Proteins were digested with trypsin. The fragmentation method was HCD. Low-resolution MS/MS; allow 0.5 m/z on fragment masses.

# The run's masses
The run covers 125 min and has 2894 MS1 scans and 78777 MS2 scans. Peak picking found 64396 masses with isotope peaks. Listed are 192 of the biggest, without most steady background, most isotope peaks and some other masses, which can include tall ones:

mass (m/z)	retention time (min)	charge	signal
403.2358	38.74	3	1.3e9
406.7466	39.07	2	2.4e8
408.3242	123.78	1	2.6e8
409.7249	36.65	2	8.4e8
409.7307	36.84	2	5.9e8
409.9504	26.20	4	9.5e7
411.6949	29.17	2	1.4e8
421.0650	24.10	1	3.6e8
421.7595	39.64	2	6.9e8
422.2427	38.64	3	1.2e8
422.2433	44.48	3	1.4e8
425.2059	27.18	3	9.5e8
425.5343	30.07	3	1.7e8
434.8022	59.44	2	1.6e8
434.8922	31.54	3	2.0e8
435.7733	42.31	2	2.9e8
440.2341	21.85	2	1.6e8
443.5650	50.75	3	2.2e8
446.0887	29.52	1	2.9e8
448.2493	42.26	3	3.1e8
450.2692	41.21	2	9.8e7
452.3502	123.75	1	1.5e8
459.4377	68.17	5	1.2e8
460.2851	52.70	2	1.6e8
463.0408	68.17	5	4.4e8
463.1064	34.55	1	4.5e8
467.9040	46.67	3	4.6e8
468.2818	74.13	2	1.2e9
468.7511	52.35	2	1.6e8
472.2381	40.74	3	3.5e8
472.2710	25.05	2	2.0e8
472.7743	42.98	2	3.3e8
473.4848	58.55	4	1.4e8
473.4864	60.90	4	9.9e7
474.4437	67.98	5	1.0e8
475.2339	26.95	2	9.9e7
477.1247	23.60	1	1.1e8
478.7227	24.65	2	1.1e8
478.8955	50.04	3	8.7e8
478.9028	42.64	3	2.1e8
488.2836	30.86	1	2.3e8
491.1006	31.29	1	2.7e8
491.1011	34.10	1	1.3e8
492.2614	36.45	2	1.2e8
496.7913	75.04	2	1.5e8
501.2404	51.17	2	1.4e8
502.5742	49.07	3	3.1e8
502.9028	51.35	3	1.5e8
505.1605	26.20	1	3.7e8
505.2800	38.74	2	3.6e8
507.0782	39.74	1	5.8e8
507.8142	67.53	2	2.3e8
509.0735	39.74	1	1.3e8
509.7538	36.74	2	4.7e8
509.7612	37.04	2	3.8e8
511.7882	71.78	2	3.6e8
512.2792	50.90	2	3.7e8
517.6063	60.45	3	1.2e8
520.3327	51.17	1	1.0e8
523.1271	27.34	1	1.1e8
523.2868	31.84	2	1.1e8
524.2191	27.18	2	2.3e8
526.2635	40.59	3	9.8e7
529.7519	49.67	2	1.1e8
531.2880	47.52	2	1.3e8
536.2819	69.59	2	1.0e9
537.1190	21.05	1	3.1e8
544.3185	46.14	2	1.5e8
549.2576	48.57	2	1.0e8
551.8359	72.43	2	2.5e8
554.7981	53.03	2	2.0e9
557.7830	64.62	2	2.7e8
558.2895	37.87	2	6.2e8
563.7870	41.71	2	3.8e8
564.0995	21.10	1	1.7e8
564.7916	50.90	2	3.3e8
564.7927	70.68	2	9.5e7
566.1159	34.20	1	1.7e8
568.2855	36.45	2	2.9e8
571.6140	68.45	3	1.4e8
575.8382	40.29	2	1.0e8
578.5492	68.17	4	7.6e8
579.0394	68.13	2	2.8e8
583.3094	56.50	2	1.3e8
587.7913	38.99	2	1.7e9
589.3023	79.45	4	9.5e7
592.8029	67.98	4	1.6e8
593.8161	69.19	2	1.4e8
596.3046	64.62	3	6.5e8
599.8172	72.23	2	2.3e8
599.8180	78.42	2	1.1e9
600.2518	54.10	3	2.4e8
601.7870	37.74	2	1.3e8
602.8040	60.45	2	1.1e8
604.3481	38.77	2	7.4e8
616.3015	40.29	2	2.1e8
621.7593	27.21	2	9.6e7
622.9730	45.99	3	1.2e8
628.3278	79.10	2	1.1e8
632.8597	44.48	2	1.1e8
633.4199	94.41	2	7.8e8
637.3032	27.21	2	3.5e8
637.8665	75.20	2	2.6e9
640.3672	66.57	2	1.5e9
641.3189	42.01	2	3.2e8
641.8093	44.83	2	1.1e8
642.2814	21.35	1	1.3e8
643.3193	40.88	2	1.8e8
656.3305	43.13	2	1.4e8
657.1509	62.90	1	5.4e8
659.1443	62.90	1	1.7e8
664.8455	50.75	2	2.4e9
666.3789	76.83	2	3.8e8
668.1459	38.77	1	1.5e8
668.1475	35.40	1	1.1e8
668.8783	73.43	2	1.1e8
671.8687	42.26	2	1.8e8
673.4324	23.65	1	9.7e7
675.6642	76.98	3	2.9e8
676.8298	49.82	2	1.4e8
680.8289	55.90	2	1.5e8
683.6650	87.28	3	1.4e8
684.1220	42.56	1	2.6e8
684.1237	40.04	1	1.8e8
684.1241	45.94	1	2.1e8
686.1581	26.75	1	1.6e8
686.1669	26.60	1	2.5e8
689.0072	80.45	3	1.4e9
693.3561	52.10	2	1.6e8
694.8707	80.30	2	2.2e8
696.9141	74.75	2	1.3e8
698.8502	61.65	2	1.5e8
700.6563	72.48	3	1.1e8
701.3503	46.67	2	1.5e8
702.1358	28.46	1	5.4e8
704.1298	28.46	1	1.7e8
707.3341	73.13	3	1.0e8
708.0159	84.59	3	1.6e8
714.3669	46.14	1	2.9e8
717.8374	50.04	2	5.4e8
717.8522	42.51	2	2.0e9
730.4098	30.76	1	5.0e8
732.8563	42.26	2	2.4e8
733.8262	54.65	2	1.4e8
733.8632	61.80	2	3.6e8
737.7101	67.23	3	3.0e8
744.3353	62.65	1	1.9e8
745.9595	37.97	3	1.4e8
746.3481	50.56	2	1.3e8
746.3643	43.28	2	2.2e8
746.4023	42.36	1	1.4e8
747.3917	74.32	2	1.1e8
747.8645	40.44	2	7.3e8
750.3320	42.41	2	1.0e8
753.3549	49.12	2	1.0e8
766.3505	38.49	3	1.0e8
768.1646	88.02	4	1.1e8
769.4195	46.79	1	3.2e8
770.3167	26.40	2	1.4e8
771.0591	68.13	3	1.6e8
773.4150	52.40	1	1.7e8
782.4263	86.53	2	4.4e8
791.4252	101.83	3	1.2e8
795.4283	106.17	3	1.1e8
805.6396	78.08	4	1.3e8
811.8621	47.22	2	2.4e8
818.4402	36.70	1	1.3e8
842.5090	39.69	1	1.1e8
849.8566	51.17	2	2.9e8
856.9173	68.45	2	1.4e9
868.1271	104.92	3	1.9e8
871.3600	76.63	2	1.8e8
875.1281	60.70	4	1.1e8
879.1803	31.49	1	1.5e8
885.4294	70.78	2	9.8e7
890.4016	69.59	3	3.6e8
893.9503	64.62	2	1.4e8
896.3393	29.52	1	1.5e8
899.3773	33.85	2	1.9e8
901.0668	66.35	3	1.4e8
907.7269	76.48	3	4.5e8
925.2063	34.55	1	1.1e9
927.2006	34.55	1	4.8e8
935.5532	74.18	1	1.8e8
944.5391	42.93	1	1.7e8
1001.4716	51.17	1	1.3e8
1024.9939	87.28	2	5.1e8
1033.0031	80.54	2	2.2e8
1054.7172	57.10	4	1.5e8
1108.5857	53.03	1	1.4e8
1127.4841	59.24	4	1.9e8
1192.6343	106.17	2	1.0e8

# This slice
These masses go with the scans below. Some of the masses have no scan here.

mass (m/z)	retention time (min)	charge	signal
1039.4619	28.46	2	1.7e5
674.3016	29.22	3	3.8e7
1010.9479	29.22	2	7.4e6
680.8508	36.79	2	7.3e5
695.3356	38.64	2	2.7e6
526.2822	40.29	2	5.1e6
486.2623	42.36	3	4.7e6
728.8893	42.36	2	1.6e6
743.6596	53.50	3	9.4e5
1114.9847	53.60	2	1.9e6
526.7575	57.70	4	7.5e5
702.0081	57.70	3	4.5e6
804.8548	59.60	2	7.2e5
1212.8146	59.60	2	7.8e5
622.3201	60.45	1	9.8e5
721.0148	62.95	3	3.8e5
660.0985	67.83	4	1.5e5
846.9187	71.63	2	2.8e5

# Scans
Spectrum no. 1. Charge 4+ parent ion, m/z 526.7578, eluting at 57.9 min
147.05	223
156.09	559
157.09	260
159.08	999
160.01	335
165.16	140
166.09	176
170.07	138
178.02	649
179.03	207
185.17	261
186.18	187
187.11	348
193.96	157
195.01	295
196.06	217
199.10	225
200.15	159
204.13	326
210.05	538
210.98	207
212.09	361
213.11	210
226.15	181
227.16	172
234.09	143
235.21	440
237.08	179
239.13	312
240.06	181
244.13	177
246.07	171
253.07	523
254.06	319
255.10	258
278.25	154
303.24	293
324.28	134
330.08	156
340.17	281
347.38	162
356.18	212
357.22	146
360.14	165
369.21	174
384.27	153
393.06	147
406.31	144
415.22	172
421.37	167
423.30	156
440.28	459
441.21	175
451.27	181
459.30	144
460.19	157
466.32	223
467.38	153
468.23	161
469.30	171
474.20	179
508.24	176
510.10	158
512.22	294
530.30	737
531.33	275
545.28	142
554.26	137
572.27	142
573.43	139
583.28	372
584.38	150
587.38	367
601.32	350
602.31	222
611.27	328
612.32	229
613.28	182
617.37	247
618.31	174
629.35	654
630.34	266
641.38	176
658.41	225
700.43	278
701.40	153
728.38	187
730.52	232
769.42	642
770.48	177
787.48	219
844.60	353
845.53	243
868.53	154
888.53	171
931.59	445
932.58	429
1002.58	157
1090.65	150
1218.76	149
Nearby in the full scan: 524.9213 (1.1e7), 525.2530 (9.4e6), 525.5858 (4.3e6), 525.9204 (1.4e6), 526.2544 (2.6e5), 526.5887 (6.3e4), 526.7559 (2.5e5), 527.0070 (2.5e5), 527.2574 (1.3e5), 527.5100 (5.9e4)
Peptide: HTFSGVASVESASGEAFHVGK - 99%
Marked peaks:
ion	m/z
y1	147.05
y2-NH3	187.11
y2	204.13
b2	239.13
y3	303.24
y4	440.28
y4+i	441.21
y9^2	466.32
b10^2	508.24
b5-H2O	512.22
b5	530.30
b5+i	531.33
y11^2	545.28
y5	587.38
b6	629.35
b6+i	630.34
y6-NH3	641.38
y6	658.41
b7	700.43
b7+i	701.40
b8-H2O or y7-H2O	769.42
y7	787.48
y8	844.60
y8+i	845.53
y9	931.59
y10	1002.58

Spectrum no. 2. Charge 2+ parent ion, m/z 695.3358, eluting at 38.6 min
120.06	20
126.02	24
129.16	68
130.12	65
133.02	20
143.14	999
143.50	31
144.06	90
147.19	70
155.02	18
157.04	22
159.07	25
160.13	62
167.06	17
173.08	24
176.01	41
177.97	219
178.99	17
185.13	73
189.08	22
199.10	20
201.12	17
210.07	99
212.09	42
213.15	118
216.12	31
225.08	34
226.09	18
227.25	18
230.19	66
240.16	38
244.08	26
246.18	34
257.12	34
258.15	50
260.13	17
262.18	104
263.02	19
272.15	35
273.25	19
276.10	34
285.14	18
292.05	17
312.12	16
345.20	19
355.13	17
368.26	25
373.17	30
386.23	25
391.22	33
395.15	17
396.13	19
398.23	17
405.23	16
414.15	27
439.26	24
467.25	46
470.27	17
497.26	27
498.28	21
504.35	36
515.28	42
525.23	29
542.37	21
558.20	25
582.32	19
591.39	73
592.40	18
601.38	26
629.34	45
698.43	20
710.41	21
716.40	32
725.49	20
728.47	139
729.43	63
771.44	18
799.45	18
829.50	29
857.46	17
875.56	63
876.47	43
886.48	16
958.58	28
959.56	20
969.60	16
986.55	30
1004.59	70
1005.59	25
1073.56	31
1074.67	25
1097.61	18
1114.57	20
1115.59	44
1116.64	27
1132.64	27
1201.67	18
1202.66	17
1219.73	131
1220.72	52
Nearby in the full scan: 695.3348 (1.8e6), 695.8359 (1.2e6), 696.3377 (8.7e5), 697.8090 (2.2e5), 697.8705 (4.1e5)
Peptide: [Carbamidomethyl]-LSQEFHSLEDK - 85%
Marked peaks:
ion	m/z
y1-H2O	129.16
a1	143.14
y1	147.19
a2	230.19
b2-H2O	240.16
b2	258.15
y2	262.18
b3-H2O	368.26
y3-H2O	373.17
b3	386.23
y3	391.22
b4-H2O	497.26
y4	504.35
b4	515.28
y5	591.39
y5+i	592.40
y6-H2O	710.41
y6	728.47
y6+i	729.43
y7	875.56
y7+i	876.47
y8-H2O	986.55
y8	1004.59
y8+i	1005.59
y9-H2O	1114.57
y9-NH3	1115.59
y9-NH3+i	1116.64
y9	1132.64
y10	1219.73
y10+i	1220.72

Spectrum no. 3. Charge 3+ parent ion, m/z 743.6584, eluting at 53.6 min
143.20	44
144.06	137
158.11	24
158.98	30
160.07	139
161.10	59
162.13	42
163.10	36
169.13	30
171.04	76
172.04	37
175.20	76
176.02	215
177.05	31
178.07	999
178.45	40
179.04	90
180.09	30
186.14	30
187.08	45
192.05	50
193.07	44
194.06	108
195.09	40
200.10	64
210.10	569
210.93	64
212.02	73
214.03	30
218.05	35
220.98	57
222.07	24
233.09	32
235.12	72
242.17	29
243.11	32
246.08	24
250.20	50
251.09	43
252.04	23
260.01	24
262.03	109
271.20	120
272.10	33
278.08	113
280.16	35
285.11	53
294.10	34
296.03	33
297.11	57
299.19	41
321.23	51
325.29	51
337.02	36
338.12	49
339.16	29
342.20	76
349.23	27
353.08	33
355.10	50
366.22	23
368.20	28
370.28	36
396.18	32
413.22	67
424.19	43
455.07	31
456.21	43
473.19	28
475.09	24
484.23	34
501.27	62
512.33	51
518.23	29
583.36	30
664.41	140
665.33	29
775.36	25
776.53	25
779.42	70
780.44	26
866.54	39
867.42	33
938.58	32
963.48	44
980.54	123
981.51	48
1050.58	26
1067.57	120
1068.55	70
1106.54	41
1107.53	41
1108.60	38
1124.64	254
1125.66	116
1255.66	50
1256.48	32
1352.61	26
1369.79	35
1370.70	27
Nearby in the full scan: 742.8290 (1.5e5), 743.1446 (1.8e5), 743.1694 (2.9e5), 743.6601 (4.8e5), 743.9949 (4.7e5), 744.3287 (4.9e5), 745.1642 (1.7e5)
Peptide: AAQAAVANYNMGSNSDYYYR - 99%
Marked peaks:
ion	m/z
b2	143.20
y1	175.20
b3	271.20
y2	338.12
b4	342.20
b5	413.22
y3	501.27
b6	512.33
b7	583.36
y4	664.41
y4+i	665.33
y5	779.42
y5+i	780.44
y6	866.54
y7	980.54
y7+i	981.51
y8	1067.57
y8+i	1068.55
y9-H2O	1106.54
y9	1124.64
y9+i	1125.66
y10	1255.66
y10+i	1256.48

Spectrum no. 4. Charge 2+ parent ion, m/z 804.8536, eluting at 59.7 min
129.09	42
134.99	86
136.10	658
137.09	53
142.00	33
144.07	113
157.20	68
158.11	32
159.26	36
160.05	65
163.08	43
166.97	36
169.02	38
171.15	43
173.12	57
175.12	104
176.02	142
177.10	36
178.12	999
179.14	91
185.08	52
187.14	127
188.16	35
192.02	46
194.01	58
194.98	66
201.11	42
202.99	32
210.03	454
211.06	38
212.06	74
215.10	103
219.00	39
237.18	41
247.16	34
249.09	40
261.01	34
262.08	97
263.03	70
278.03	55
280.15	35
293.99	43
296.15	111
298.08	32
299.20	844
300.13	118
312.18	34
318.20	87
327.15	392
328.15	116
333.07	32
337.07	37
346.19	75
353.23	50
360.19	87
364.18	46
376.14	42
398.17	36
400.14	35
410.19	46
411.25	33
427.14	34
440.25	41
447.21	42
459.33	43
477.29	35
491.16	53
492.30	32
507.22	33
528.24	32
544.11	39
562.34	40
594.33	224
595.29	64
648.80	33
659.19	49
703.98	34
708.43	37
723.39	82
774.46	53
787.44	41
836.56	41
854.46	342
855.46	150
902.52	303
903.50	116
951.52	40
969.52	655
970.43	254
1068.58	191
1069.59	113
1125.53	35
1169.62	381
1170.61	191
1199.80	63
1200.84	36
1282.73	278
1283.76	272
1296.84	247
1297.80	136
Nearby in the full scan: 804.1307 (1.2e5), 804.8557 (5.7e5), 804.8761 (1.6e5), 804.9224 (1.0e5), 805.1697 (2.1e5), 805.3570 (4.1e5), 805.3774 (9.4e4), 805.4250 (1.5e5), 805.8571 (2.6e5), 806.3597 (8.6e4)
Peptide: YYLTVDMESTAC[Carbamidomethyl]R - 99%
Marked peaks:
ion	m/z
y1-H2O	157.20
y1	175.12
a2	299.20
y2-NH3	318.20
b2	327.15
b3	440.25
y5	594.33
y5+i	595.29
y6	723.39
y7	854.46
y7+i	855.46
y8-H2O	951.52
y8	969.52
y8+i	970.43
y9	1068.58
y9+i	1069.59
y10	1169.62
y10+i	1170.61
y11	1282.73
y11+i	1283.76

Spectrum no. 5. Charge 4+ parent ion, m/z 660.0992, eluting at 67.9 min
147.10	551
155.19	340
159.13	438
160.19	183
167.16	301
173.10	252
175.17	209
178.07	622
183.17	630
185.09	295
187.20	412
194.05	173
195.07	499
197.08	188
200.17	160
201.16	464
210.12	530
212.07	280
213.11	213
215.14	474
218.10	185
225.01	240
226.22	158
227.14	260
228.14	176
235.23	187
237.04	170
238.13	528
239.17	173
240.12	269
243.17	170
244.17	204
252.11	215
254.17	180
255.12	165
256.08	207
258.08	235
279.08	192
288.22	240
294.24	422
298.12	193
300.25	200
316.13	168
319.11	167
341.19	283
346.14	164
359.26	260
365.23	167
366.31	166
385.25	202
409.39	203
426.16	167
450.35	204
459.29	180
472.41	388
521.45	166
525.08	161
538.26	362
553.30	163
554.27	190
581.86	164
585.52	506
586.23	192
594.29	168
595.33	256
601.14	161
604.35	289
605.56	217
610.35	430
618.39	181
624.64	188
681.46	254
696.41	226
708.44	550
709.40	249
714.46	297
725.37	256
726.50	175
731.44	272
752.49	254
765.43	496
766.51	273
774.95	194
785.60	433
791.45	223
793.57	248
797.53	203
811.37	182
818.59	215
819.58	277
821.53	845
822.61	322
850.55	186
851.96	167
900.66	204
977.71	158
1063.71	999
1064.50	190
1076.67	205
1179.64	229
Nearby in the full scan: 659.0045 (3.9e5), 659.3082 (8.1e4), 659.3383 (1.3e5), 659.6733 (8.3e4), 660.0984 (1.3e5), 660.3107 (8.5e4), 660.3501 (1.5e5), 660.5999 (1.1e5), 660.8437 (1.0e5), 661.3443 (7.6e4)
Peptide: not identified

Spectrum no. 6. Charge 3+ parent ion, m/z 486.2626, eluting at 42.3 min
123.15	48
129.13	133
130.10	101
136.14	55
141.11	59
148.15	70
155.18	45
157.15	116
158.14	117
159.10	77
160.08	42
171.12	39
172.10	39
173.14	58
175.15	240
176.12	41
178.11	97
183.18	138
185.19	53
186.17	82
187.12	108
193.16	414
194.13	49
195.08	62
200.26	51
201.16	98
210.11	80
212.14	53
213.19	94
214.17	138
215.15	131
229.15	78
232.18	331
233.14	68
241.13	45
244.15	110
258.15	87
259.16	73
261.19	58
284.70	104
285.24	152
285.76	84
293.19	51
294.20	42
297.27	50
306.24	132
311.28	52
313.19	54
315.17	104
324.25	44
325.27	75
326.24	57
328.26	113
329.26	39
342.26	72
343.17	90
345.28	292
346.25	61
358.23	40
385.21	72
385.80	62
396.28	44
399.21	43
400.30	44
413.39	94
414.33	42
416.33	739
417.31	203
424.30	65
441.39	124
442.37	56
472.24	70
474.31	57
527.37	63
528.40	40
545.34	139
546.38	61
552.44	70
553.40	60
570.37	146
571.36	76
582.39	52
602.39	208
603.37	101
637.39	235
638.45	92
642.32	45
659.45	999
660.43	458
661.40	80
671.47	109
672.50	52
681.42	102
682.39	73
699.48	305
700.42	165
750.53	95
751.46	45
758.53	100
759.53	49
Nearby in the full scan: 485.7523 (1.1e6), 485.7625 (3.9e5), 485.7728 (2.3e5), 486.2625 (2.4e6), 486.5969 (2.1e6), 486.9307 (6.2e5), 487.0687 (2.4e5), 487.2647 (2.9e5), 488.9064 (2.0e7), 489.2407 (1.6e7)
Peptide: KVNVEEVGGEALGR - 99%
Marked peaks:
ion	m/z
y1-H2O	157.15
y1-NH3	158.14
y1	175.15
a2	200.26
y2-H2O	214.17
y2	232.18
b3-H2O	324.25
b3-NH3	325.27
y3-NH3	328.26
b3	342.26
y3	345.28
y4	416.33
y4+i	417.31
b4-NH3	424.30
b4	441.39
y5-H2O	527.37
y5	545.34
y5+i	546.38
b5	570.37
y6	602.39
y6+i	603.37
y7	659.45
y7+i	660.43
b6-H2O	681.42
b6	699.48
b6+i	700.42
y8	758.53
y8+i	759.53

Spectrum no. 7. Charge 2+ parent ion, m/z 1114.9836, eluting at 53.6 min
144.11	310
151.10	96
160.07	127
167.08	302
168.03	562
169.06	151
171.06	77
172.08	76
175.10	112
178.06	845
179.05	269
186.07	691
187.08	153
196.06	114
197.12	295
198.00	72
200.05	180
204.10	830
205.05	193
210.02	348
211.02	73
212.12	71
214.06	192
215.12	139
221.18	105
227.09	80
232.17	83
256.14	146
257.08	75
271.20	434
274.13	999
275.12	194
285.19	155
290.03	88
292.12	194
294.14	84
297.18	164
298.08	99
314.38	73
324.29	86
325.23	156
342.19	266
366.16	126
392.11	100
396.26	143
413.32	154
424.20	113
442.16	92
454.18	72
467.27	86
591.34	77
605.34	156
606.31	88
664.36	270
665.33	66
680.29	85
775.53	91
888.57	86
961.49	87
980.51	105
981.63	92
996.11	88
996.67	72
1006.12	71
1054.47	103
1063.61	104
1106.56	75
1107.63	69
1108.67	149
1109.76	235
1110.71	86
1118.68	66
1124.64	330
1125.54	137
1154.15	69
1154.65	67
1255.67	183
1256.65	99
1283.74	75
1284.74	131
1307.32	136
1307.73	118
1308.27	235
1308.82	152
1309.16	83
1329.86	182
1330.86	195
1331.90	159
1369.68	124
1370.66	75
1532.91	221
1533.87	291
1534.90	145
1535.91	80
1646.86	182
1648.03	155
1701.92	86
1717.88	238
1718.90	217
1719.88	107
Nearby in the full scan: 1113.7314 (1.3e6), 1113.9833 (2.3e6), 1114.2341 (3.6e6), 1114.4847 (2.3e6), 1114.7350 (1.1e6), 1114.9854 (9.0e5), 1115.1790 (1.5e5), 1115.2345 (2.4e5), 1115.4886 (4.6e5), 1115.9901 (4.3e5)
The same neutral mass as scan 3, at another charge and at about the same time. Recurring here: that scan's b3, b4, b5, y1, y4, y7, y9 and y10.
Peptide: AAQAAVANYNMGSNSDYYYR - 90%
Marked peaks:
ion	m/z
y1	175.10
b3	271.20
a4	314.38
b4-H2O	324.29
b4-NH3	325.23
b4	342.19
b5-NH3	396.26
b5	413.32
y4	664.36
y4+i	665.33
b8-NH3	680.29
y7	980.51
y9	1124.64
y9+i	1125.54
y10	1255.67
y10+i	1256.65
y11	1369.68
y11+i	1370.66
y12	1532.91
y13	1646.86
y13+i	1648.03
y14	1717.88
y14+i	1718.90

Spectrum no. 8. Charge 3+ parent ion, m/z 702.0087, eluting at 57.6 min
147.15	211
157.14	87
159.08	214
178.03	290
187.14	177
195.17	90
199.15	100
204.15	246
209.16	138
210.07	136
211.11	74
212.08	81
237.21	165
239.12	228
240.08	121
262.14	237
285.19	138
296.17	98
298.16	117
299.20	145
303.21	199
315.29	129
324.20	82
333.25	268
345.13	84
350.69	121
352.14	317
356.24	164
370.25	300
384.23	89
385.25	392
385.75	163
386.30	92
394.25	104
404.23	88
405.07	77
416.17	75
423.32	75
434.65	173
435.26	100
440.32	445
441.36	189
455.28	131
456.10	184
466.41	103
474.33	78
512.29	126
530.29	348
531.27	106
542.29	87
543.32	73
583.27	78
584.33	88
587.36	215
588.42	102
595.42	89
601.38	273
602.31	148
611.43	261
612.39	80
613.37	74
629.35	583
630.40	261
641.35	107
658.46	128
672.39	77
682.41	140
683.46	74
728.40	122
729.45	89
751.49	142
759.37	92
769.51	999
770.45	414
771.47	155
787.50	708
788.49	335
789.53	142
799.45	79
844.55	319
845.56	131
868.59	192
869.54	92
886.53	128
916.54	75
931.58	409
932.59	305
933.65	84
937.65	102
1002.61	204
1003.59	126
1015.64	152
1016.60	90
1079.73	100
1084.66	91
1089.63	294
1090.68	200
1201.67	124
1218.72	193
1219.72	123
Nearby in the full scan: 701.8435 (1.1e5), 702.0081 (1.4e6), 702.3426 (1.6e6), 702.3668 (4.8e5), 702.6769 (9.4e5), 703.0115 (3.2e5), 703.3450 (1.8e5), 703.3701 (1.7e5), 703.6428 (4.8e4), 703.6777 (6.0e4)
Same neutral mass as scan 1, at another charge and at about the same time. Recurring here: scan 1's y4, y5, y6, y7, y8, y9, y9^2 and y10.
Peptide: HTFSGVASVESASGEAFHVGK - 99%
Marked peaks:
ion	m/z
y1	147.15
y2-NH3	187.14
y2	204.15
b4^2	237.21
b2	239.12
y3	303.21
b6^2	315.29
b7^2	350.69
b8^2 or y7^2	394.25
y4	440.32
b4-H2O	455.28
y9^2	466.41
b5-H2O	512.29
b5	530.29
b5+i	531.27
y5	587.36
y5+i	588.42
b6	629.35
b6+i	630.40
y6-NH3	641.35
y6	658.46
a7	672.39
b7-H2O	682.41
b7-H2O+i	683.46
b16^2	759.37
b8-H2O or y7-H2O	769.51
y7	787.50
y7+i	788.49
y8	844.55
y8+i	845.56
b9	886.53
y9	931.58
y9+i	932.59
y10	1002.61
y10+i	1003.59
b10	1015.64
b10+i	1016.60
y11	1089.63
y11+i	1090.68
y12	1218.72
y12+i	1219.72

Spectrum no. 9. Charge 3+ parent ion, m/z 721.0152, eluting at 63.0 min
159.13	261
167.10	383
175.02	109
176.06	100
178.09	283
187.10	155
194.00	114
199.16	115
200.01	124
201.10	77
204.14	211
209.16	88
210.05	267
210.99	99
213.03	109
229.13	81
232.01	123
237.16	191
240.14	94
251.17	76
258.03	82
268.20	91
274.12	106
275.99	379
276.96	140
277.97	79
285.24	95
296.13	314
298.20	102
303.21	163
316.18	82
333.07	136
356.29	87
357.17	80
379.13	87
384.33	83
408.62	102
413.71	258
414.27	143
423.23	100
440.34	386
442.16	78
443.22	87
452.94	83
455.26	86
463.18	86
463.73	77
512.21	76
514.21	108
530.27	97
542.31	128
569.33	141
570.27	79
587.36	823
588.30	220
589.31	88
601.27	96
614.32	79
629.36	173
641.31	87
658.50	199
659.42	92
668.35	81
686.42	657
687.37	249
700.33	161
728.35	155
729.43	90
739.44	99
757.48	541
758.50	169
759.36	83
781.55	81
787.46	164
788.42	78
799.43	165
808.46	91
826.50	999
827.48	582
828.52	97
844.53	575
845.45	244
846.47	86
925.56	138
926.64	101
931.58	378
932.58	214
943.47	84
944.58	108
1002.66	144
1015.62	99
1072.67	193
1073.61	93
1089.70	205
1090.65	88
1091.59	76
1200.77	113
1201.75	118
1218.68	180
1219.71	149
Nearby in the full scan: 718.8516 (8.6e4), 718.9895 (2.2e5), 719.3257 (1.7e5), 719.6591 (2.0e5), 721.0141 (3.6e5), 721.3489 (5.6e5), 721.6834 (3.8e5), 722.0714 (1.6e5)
Compared with scan 8, the neutral mass is about 57.02 Da heavier. Shared peaks include scan 8's y3, y4, y6, y7, y9, y10, y11 and y12. Shifted by that mass: scan 8's b2 to 296.13, b6 to 686.42, b9 to 943.47, b10 to 1072.67.
Peptide: H[Carbamidomethyl]TFSGVASVESASGEAFHVGK - 65%; alternatively [Carbamidomethyl]-HTFSGVASVESASGEAFHVGK - 10%
Localization is not certain.
Marked peaks (best match):
ion	m/z
a1	167.10
y2	204.14
a2	268.20
b2	296.13
y3	303.21
y4	440.34
b3	443.22
b4-H2O	512.21
b4	530.27
b5-H2O or y5-H2O	569.33
b5 or y5	587.36
y6	658.50
b6	686.42
b6+i	687.37
b7-H2O	739.44
b7	757.48
b7+i	758.50
y7	787.46
y7+i	788.42
b8-H2O or y8-H2O	826.50
y8 or b8	844.53
b9-H2O	925.56
b9-H2O+i	926.64
y9	931.58
y9+i	932.58
b9	943.47
y10	1002.66
b10	1072.67
b10+i	1073.61
y11	1089.70
y11+i	1090.65
y12	1218.68
y12+i	1219.71

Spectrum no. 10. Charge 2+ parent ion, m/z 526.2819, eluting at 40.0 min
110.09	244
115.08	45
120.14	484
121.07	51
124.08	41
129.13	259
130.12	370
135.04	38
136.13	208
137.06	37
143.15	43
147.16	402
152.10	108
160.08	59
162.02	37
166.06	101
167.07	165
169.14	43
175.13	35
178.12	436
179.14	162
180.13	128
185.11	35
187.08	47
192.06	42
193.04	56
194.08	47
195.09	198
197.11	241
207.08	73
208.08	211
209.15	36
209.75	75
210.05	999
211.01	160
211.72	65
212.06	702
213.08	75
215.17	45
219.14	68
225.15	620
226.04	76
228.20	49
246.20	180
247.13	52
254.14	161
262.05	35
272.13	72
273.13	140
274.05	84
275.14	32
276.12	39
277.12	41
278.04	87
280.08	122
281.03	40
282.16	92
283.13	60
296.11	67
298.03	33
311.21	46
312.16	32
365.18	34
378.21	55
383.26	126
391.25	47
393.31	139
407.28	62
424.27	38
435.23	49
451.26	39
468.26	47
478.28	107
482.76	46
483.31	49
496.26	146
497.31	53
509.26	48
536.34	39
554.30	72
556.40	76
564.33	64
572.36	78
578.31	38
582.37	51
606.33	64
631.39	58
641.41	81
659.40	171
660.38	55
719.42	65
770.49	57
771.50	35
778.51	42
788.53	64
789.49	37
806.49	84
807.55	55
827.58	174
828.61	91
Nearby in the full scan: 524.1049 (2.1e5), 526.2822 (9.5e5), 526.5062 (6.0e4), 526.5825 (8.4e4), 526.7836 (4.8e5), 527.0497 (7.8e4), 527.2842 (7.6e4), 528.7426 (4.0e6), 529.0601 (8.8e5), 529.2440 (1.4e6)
Peptide: SHGTLYFVK - 99%
Marked peaks:
ion	m/z
H immonium	110.09
F immonium	120.14
y1-H2O	129.13
y1-NH3	130.12
Y immonium	136.13
y1	147.16
a2	197.11
b2-H2O	207.08
b2	225.15
y2-H2O	228.20
y2	246.20
a3	254.14
b3	282.16
b4-H2O	365.18
b4	383.26
y3	393.31
b5-H2O	478.28
b5	496.26
b5+i	497.31
y4	556.40
b6-H2O	641.41
b6	659.40
b6+i	660.38
y6	770.49
y6+i	771.50
b7	806.49
b7+i	807.55
y7	827.58
y7+i	828.61

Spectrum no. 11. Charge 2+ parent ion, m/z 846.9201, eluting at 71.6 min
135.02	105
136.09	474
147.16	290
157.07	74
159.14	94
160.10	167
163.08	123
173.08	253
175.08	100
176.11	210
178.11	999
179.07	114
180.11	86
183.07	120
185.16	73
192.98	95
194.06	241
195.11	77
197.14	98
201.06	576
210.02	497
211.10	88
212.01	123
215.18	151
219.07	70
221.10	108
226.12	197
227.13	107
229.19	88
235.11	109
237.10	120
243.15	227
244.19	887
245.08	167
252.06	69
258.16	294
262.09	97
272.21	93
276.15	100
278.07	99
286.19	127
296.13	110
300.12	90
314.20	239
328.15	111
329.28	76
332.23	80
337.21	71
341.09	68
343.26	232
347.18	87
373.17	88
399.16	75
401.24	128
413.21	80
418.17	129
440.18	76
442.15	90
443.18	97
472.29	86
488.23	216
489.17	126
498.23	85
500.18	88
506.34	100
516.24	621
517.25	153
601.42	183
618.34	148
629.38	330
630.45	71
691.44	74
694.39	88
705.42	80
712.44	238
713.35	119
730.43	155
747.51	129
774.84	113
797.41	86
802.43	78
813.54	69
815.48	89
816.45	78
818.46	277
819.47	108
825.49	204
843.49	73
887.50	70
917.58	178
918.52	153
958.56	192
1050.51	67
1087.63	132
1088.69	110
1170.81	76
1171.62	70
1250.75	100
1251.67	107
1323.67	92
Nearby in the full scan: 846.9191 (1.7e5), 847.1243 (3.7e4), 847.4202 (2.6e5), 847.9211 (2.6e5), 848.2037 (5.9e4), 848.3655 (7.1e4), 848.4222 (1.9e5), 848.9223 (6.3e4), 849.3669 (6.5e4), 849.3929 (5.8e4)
Peptide: AELEYGLVAEAEAAEK - 99%
Marked peaks:
ion	m/z
Y immonium	136.09
y1	147.16
a2	173.08
b2-H2O	183.07
b2	201.06
y2-H2O	258.16
y2	276.15
a3	286.19
b3-H2O	296.13
b3	314.20
y3	347.18
y4	418.17
b4	443.18
y10^2	516.24
y6	618.34
y15-H2O^2	802.43
y8	818.46
y8+i	819.47
y9	917.58
y11	1087.63
y11+i	1088.69
y12	1250.75

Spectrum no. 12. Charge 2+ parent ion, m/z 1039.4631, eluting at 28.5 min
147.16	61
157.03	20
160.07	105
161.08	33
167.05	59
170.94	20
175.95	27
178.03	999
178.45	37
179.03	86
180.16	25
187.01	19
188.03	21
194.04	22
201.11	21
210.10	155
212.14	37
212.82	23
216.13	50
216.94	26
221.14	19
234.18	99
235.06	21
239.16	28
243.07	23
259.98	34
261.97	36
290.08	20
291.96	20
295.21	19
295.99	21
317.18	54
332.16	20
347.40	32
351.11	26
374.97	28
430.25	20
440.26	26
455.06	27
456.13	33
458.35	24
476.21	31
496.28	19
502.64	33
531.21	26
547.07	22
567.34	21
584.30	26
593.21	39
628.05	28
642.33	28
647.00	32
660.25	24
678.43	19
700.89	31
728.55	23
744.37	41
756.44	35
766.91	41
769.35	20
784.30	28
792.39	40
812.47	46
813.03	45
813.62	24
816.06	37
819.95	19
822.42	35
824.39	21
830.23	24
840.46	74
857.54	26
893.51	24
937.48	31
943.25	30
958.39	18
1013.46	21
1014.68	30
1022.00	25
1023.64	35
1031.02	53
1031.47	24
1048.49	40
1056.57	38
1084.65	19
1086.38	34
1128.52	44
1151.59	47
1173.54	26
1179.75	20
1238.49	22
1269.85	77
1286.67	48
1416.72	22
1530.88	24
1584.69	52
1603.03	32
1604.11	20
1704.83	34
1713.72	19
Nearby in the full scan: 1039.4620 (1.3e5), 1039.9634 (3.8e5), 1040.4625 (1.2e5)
Peptide: TSQLTDH[Carbamidomethyl]SEETNSDELSK - 65%; alternatively TSQLTD[Carbamidomethyl]HSEETNSDELSK - 5%
Localization is not certain.
Marked peaks (best match):
ion	m/z
y1	147.16
y2-H2O	216.13
y2	234.18
b3	317.18
y3	347.40
b4	430.25
y4-H2O	458.35
y4	476.21
y6	678.43
y7	792.39
a7	812.47
b7-H2O	822.42
b7	840.46
y8	893.51
b9	1056.57
y10	1151.59
b11	1286.67
b14-H2O	1584.69
b15-H2O	1713.72

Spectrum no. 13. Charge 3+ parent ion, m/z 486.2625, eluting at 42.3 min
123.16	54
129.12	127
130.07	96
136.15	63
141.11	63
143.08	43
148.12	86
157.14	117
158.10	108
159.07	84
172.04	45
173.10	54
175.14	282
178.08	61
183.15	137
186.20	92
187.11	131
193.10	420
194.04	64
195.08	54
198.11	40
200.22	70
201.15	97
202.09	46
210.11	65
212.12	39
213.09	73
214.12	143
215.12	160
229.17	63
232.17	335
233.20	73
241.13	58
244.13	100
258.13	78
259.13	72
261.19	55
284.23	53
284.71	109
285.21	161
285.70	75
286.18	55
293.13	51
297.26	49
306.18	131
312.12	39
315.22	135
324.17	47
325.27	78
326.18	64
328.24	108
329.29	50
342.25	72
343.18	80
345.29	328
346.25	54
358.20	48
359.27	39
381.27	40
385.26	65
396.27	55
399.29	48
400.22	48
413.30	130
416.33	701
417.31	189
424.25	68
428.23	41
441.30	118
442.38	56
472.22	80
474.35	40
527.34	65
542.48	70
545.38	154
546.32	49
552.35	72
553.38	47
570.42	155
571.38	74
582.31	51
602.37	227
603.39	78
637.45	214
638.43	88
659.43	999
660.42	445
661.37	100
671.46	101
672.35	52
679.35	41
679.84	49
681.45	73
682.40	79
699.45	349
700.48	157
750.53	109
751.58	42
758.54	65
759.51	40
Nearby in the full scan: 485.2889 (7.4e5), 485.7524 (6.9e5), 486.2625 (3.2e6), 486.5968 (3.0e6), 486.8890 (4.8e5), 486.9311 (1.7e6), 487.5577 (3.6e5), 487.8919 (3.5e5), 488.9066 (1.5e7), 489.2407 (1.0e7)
The same precursor as scan 6 and at about the same time. The peaks in common include that scan's y1, y2, y3, y4, y5, y6, y7 and y8.
Peptide: KVNVEEVGGEALGR - 99%
Marked peaks:
ion	m/z
y1-H2O	157.14
y1	175.14
a2	200.22
y2	232.17
b3-NH3	325.27
y3-NH3	328.24
b3	342.25
y3	345.29
a4	413.30
y4	416.33
y4+i	417.31
b4	441.30
y5-H2O	527.34
y5	545.38
y5+i	546.32
b5-H2O	552.35
b5	570.42
b5+i	571.38
y6	602.37
y6+i	603.39
y7	659.43
y7+i	660.42
a6	671.46
b6-H2O	681.45
b6	699.45
b6+i	700.48
y8	758.54
y8+i	759.51

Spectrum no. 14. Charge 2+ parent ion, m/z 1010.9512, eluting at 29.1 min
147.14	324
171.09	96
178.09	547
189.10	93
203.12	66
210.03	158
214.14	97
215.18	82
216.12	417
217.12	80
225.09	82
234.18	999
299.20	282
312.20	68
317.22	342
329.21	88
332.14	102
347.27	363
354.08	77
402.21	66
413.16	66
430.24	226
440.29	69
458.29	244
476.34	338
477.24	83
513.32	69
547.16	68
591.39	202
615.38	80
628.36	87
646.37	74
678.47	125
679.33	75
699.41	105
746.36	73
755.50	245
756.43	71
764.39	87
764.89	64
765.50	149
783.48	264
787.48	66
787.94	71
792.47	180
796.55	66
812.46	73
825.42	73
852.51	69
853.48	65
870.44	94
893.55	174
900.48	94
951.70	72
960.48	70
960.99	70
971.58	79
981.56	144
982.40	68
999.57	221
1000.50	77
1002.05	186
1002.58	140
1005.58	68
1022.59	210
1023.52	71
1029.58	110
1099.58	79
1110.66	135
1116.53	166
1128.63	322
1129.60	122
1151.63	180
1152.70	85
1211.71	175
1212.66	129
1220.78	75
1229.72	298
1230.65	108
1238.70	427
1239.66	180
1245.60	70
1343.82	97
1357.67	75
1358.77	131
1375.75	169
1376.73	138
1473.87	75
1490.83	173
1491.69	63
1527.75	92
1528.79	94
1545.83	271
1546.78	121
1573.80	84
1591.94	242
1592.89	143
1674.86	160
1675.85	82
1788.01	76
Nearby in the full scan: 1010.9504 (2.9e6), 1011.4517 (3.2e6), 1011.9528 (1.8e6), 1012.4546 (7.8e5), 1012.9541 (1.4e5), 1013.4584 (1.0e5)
Peptide: TSQLTDHSEETNSDELSK - 99%
Marked peaks:
ion	m/z
y1	147.14
b2-H2O	171.09
b2	189.10
y2	234.18
b3-H2O	299.20
b3	317.22
y3	347.27
a4	402.21
b4-NH3	413.16
b4	430.24
y4-H2O	458.29
y4	476.34
y4+i	477.24
b5-H2O	513.32
y5	591.39
b11^2	615.38
b6-H2O	628.36
b6	646.37
y6	678.47
a7	755.50
b7-H2O	765.50
b7	783.48
y14-H2O^2	787.48
y7	792.47
y14^2	796.55
b8-H2O	852.51
b8	870.44
y8	893.55
y17-H2O^2	951.70
y17^2	960.48
a9	971.58
b9-H2O	981.56
b9-H2O+i	982.40
b9	999.57
b9+i	1000.50
parent-H2O^2	1002.05
y9-NH3	1005.58
y9	1022.59
y9+i	1023.52
b10-H2O	1110.66
b10	1128.63
b10+i	1129.60
y10	1151.63
y10+i	1152.70
b11-H2O	1211.71
y11-H2O	1220.78
b11	1229.72
b11+i	1230.65
y11	1238.70
y11+i	1239.66
b12	1343.82
y12-H2O	1357.67
y12-NH3	1358.77
y12	1375.75
y12+i	1376.73
y13	1490.83
y13+i	1491.69
b14-H2O	1527.75
b14-H2O+i	1528.79
b14	1545.83
b14+i	1546.78
y14-H2O	1573.80
b15	1674.86
b15+i	1675.85
b16	1788.01

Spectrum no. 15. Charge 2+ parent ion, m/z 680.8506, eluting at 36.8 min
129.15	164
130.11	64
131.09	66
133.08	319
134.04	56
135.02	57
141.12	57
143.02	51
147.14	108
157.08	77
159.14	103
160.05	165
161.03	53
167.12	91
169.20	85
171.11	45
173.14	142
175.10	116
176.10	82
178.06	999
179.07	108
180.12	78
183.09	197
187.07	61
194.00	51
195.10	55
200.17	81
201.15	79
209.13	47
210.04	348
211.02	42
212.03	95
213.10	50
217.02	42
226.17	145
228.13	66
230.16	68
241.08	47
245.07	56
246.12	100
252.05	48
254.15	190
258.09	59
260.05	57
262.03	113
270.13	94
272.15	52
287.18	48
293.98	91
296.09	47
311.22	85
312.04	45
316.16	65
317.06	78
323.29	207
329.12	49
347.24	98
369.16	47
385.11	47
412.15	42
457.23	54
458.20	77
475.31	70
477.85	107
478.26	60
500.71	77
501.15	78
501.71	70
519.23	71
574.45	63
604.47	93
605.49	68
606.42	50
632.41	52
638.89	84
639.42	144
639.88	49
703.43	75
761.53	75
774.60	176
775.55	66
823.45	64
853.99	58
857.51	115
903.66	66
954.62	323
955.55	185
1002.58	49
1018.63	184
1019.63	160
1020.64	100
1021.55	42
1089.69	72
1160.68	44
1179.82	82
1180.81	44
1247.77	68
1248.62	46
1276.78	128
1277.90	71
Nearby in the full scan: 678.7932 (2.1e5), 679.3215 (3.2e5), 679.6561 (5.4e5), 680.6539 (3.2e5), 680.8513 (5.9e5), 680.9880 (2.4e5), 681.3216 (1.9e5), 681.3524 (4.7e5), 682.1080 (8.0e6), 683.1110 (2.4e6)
Peptide: ISAADEAEVQTVK - 99%
Marked peaks:
ion	m/z
y1-H2O	129.15
y1	147.14
a2	173.14
b2-H2O	183.09
y2	246.12
b3-H2O	254.15
b3	272.15
y3	347.24
y4	475.31
y5	574.45
y6	703.43
y7	774.60
y7+i	775.55
y8	903.66
y9	1018.63
y10	1089.69
y11	1160.68
y12	1247.77
y12+i	1248.62

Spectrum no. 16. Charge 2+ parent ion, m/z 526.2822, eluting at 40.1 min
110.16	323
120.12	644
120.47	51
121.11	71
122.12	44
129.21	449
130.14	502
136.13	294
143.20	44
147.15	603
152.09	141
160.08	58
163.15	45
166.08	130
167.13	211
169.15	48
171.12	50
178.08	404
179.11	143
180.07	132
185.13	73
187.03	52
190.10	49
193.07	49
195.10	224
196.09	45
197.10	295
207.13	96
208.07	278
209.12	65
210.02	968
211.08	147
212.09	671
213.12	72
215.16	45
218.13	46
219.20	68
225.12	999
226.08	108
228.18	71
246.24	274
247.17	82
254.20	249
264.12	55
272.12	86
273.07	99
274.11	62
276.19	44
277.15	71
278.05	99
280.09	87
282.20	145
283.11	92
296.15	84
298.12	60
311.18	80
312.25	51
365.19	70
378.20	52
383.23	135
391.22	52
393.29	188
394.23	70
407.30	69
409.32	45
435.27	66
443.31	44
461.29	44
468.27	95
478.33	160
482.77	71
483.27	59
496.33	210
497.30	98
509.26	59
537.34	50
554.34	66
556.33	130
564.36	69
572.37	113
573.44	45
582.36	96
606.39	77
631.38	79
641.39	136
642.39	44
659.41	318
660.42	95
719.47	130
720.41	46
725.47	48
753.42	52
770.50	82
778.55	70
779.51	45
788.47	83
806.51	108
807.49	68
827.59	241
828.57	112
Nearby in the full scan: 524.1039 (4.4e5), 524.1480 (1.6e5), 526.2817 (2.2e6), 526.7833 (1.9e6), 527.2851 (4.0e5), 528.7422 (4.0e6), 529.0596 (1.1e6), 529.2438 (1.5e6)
The same precursor as scan 10 and at about the same time. Recurring here: that scan's b6, b7, y1, y2, y3, y4, y6 and y7.
Peptide: SHGTLYFVK - 99%
Marked peaks:
ion	m/z
H immonium	110.16
F immonium	120.12
y1-H2O	129.21
y1-NH3	130.14
Y immonium	136.13
y1	147.15
a2	197.10
b2-H2O	207.13
b2	225.12
y2	246.24
a3	254.20
b3-H2O	264.12
b3	282.20
b4-H2O	365.19
b4	383.23
y3	393.29
y3+i	394.23
a5	468.27
b5-H2O	478.33
b5	496.33
y4	556.33
a6	631.38
b6-H2O	641.39
b6-H2O+i	642.39
b6	659.41
b6+i	660.42
y6	770.50
b7-H2O	788.47
b7	806.51
b7+i	807.49
y7	827.59
y7+i	828.57

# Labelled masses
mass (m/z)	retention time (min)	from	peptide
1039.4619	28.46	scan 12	TSQLTDH[Carbamidomethyl]SEETNSDELSK (uncertain)
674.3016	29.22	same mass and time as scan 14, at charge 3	TSQLTDHSEETNSDELSK
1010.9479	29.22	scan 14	TSQLTDHSEETNSDELSK
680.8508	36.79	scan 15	ISAADEAEVQTVK
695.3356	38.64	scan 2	[Carbamidomethyl]-LSQEFHSLEDK
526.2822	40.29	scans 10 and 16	SHGTLYFVK
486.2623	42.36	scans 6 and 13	KVNVEEVGGEALGR
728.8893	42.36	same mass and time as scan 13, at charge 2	KVNVEEVGGEALGR
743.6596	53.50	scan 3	AAQAAVANYNMGSNSDYYYR
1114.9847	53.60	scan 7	AAQAAVANYNMGSNSDYYYR
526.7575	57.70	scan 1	HTFSGVASVESASGEAFHVGK
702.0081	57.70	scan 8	HTFSGVASVESASGEAFHVGK
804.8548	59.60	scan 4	YYLTVDMESTAC[Carbamidomethyl]R
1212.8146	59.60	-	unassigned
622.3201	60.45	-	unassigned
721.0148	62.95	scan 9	H[Carbamidomethyl]TFSGVASVESASGEAFHVGK (uncertain)
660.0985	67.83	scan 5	unassigned
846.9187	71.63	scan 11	AELEYGLVAEAEAAEK